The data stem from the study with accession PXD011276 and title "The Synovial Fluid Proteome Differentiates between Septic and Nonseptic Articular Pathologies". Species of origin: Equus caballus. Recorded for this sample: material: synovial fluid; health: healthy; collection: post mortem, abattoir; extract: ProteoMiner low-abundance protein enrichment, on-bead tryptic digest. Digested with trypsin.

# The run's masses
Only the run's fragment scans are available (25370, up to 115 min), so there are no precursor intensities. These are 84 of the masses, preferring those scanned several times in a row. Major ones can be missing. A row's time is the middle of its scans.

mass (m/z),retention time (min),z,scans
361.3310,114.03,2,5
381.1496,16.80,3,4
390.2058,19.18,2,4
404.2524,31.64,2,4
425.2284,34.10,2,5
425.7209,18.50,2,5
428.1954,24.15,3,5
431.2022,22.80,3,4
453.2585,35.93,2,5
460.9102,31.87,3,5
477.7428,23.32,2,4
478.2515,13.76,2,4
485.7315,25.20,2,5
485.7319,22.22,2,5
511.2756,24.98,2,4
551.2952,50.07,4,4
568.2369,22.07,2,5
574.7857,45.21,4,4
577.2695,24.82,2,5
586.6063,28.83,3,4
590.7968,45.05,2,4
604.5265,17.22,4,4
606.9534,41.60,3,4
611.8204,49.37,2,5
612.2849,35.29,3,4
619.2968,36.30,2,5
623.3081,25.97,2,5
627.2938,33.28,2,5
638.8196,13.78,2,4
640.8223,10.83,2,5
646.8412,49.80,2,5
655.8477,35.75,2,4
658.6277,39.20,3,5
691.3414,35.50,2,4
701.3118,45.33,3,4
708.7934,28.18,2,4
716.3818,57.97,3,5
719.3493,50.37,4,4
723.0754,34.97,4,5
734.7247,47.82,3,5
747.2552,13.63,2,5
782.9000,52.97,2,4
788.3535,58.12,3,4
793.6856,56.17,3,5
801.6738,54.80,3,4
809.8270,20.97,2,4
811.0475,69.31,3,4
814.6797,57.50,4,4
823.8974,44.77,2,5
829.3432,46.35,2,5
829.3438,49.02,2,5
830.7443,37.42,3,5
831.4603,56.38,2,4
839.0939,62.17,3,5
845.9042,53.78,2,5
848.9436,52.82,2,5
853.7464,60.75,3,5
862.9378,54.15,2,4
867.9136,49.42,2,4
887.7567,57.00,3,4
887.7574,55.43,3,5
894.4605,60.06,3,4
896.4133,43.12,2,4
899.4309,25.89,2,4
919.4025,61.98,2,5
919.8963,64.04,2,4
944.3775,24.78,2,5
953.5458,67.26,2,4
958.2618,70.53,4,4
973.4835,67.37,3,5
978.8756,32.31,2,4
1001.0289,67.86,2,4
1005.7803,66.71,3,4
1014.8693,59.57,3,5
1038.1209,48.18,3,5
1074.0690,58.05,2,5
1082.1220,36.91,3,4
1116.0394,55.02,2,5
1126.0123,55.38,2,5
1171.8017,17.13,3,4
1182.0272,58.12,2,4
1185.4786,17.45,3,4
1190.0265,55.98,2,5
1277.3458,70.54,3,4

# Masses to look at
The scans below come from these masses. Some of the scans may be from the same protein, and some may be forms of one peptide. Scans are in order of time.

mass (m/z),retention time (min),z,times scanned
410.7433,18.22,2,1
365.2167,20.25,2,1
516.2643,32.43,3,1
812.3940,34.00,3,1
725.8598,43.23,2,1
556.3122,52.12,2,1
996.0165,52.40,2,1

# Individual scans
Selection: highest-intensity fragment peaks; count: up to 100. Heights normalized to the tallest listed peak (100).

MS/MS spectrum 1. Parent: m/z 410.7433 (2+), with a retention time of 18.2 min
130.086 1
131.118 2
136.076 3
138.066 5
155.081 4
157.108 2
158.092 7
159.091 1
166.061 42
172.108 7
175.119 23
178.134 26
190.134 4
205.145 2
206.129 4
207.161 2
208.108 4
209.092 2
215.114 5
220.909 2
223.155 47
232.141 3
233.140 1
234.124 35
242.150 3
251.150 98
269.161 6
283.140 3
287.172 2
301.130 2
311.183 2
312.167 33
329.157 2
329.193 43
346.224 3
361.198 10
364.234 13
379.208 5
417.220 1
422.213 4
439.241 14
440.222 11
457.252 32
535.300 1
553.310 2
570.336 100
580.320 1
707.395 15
Marked peaks: 175.119 -> y1+ | 232.141 -> y2+ | 329.193 -> y3+ | 457.252 -> y4+ | 570.336 -> y5+ | 707.395 -> y6+ | 251.150 -> b2+ | 364.234 -> b3+ | 157.108 -> y1-H2O+ | 158.092 -> y1-NH3+ | 215.114 -> y2-NH3+ | 311.183 -> y3-H2O+ | 312.167 -> y3-NH3+ | 439.241 -> y4-H2O+ | 440.222 -> y4-NH3+ | 553.310 -> y5-NH3+ | 233.140 -> b2-H2O+ | 346.224 -> b3-H2O+ | 223.155 -> a2+ | 155.081 -> internal PG | 242.150 -> internal LQ | 283.140 -> internal QPG | 379.208 -> internal HLQ
Proposed sequence: LHLQPGR, 0.99
From: Inter-alpha-trypsin inhibitor heavy chain 2 (ITIH2, F7DAF6)

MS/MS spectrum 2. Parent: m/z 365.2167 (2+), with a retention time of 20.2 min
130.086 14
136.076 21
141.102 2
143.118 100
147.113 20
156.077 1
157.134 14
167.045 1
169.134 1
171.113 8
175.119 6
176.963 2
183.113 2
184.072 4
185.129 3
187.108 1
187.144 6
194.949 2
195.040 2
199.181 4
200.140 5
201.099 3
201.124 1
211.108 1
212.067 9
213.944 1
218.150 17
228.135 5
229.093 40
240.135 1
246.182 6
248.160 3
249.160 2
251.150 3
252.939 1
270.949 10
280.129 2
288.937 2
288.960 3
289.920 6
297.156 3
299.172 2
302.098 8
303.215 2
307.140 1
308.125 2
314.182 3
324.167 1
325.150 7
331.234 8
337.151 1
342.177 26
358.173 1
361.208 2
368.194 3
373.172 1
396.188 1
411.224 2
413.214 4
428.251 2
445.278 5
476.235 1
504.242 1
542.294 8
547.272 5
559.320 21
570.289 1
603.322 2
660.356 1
Marked peaks: 147.113 -> y1+ | 218.150 -> y2+ | 331.234 -> y3+ | 445.278 -> y4+ | 559.320 -> y5+ | 171.113 -> b2+ | 130.086 -> y1-NH3+ | 200.140 -> y2-H2O+ | 201.124 -> y2-NH3+ | 428.251 -> y4-NH3+ | 542.294 -> y5-NH3+ | 143.118 -> a2+ | 157.134 -> internal LA-CO | 185.129 -> internal LA | 201.099 -> internal NN-CO | 228.135 -> internal LN | 229.093 -> internal NN | 299.172 -> internal NLA | 342.177 -> internal LNN | 413.214 -> internal NNLA
Proposed sequence: GLNNLAK, 0.85
From: Decorin (DCN, O46542)

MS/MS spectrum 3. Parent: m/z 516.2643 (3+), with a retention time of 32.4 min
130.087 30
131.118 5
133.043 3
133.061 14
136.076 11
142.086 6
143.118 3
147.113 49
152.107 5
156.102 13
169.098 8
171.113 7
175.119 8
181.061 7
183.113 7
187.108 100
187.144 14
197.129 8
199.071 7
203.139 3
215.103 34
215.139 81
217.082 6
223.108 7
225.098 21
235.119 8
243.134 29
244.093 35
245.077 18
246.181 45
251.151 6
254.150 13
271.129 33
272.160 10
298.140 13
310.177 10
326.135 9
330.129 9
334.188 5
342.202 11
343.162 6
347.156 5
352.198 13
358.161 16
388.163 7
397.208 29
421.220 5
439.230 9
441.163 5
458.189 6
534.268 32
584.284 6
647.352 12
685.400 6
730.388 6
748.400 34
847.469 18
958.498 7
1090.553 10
Marked peaks: 147.113 -> y1+ | 310.177 -> y2+ | 397.208 -> y3+ | 534.268 -> y4+ | 647.352 -> y5+ | 748.400 -> y6+ | 847.469 -> y7+ | 1090.553 -> y9+ | 243.134 -> b2+ | 358.161 -> b3+ | 130.087 -> y1-NH3+ | 730.388 -> y6-H2O+ | 958.498 -> y8-NH3+ | 215.139 -> a2+ | 330.129 -> internal DVD | 334.188 -> internal TLH-H2O | 343.162 -> internal VDQ | 352.198 -> internal TLH | 388.163 -> internal HSY | 439.230 -> internal TLHS | 458.189 -> internal DVDQ | 136.076 -> imm. Y
Proposed sequence: LEDVDQVTLHSYK, 0.99
From: Inter-alpha-trypsin inhibitor heavy chain 2 (ITIH2, F7DAF6)

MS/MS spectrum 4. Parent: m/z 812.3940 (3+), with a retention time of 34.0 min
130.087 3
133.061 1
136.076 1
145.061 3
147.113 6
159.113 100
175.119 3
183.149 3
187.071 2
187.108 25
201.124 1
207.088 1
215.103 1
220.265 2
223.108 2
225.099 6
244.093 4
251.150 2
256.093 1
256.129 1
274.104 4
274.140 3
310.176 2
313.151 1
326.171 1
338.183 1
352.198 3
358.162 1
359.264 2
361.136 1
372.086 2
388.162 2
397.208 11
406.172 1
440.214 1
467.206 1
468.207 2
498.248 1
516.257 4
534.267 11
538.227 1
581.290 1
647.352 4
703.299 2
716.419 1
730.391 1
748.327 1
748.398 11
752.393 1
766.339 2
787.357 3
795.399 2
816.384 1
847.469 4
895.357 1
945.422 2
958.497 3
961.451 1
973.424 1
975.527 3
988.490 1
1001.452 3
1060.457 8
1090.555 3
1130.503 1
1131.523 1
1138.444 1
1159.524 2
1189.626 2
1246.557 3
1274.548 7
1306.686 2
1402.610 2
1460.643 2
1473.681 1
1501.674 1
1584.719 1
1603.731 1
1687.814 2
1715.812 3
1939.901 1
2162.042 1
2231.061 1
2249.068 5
Compared with scan 3, this peptide measures about 888.39 Da heavier. Shared peaks include that scan's y1+, y2+, y3+, y4+, y5+, y6+, y7+ and y9+. Moved by the same mass: that scan's b2+ to 1131.523 (b11+ here), b3+ to 1246.557 (b12+ here).
Marked peaks: 147.113 -> y1+ | 310.176 -> y2+ | 397.208 -> y3+ | 534.267 -> y4+ | 647.352 -> y5+ | 748.398 -> y6+ | 847.469 -> y7+ | 975.527 -> y8+ | 1090.555 -> y9+ | 1189.626 -> y10+ | 988.490 -> y17++ | 2162.042 -> y19+ | 2249.068 -> y20+ | 187.108 -> b2+ | 274.140 -> b3+ | 1131.523 -> b11+ | 1246.557 -> b12+ | 1460.643 -> b14+ | 130.087 -> y1-NH3+ | 516.257 -> y4-H2O+ | 730.391 -> y6-H2O+ | 958.497 -> y8-NH3+ | 2231.061 -> y20-H2O+ | 256.129 -> b3-H2O+ | 313.151 -> b4-H2O+ | 159.113 -> a2+ | 145.061 -> internal SG | 187.071 -> internal GE | 201.124 -> internal VT | 207.088 -> internal HS-H2O | 215.103 -> internal DV | 225.099 -> internal HS | 244.093 -> internal DQ | 251.150 -> internal LH | 256.093 -> internal SGE-H2O | 274.104 -> internal SGE | 338.183 -> internal LHS | 352.198 -> internal TLH | 358.162 -> internal LED | 361.136 -> internal SGES | 388.162 -> internal HSY | 136.076 -> imm. Y
Proposed sequence: SVSGESGERLEDVDQVTLHSYK, 0.99
From: Inter-alpha-trypsin inhibitor heavy chain 2 (ITIH2, F7DAF6)

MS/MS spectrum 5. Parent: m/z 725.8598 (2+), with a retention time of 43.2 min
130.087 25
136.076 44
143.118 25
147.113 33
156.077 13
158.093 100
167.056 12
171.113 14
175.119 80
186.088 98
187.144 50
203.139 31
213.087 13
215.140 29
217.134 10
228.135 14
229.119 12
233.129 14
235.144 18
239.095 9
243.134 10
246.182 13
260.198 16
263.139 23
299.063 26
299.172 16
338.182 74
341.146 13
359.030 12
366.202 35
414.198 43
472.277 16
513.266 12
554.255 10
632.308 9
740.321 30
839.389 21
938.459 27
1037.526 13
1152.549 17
Marked peaks: 175.119 -> y1+ | 338.182 -> y2+ | 554.255 -> y4+ | 740.321 -> y6+ | 839.389 -> y7+ | 938.459 -> y8+ | 1037.526 -> y9+ | 1152.549 -> y10+ | 186.088 -> b2+ | 299.172 -> b3+ | 414.198 -> b4+ | 513.266 -> b5+ | 158.093 -> a2+ | 229.119 -> internal ID | 136.076 -> imm. Y
Proposed sequence: (+57.02)-GAIDVVVGETDYR, 0.70
From: TNF receptor associated factor 2 (TRAF2, A0A9L0R9Q4), if the peptide is right

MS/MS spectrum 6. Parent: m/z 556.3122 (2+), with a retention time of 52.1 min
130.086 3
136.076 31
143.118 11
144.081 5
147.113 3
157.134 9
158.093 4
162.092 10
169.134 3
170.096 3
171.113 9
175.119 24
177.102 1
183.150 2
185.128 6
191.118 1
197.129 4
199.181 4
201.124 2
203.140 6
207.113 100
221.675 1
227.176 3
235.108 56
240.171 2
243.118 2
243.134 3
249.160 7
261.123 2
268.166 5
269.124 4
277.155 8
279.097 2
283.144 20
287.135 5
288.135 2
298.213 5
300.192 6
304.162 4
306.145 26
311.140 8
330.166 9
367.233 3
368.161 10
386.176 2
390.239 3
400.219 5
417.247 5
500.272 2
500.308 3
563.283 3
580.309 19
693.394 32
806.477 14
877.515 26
Marked peaks: 175.119 -> y1+ | 304.162 -> y2+ | 417.247 -> y3+ | 580.309 -> y4+ | 693.394 -> y5+ | 806.477 -> y6+ | 877.515 -> y7+ | 235.108 -> b2+ | 306.145 -> b3+ | 158.093 -> y1-NH3+ | 287.135 -> y2-NH3+ | 400.219 -> y3-NH3+ | 563.283 -> y4-NH3+ | 288.135 -> b3-H2O+ | 207.113 -> a2+ | 157.134 -> internal AI-CO | 185.128 -> internal AI | 199.181 -> internal IL-CO | 227.176 -> internal IL | 243.134 -> internal LE | 249.160 -> internal LY-CO | 277.155 -> internal LY | 298.213 -> internal AIL | 390.239 -> internal ILY | 136.076 -> imm. Y
Proposed sequence: SFAILYLER, 0.99
From: TNF receptor associated factor 2 (TRAF2, A0A9L0R9Q4)

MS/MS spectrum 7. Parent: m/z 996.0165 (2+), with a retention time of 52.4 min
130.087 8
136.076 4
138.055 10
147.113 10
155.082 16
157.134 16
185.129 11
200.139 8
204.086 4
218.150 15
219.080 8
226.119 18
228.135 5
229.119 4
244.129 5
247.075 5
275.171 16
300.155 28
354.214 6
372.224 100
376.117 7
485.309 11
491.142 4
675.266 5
Marked peaks: 147.113 -> y1+ | 218.150 -> y2+ | 275.171 -> y3+ | 372.224 -> y4+ | 485.309 -> y5+ | 185.129 -> b2+ | 300.155 -> b3+ | 675.266 -> b6+ | 130.087 -> y1-NH3+ | 200.139 -> y2-H2O+ | 354.214 -> y4-H2O+ | 157.134 -> a2+ | 155.082 -> internal PG | 219.080 -> internal DM-CO | 226.119 -> internal PGA | 228.135 -> internal NI | 229.119 -> internal LD | 247.075 -> internal DM | 376.117 -> internal DME | 491.142 -> internal DMED
Proposed sequence: ALDMEDFKTEVNILPGAK, 0.90
From: Inter-alpha-trypsin inhibitor heavy chain 2 (ITIH2, F7DAF6)

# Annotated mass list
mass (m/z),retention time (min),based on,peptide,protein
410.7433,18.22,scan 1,LHLQPGR,ITIH2
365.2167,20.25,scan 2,GLNNLAK,DCN
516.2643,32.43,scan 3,LEDVDQVTLHSYK,ITIH2
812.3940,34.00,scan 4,SVSGESGERLEDVDQVTLHSYK,ITIH2
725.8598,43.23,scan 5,(+57.02)-GAIDVVVGETDYR (uncertain),"TRAF2, if the peptide is right"
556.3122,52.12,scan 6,SFAILYLER,TRAF2
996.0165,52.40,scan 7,ALDMEDFKTEVNILPGAK,ITIH2

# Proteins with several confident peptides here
- Scans 1, 3, 4 and 7: 4 peptides of Inter-alpha-trypsin inhibitor heavy chain 2 (ITIH2, F7DAF6). These scans cover residues 55-76, 159-176 and 198-204 of its 946 residues.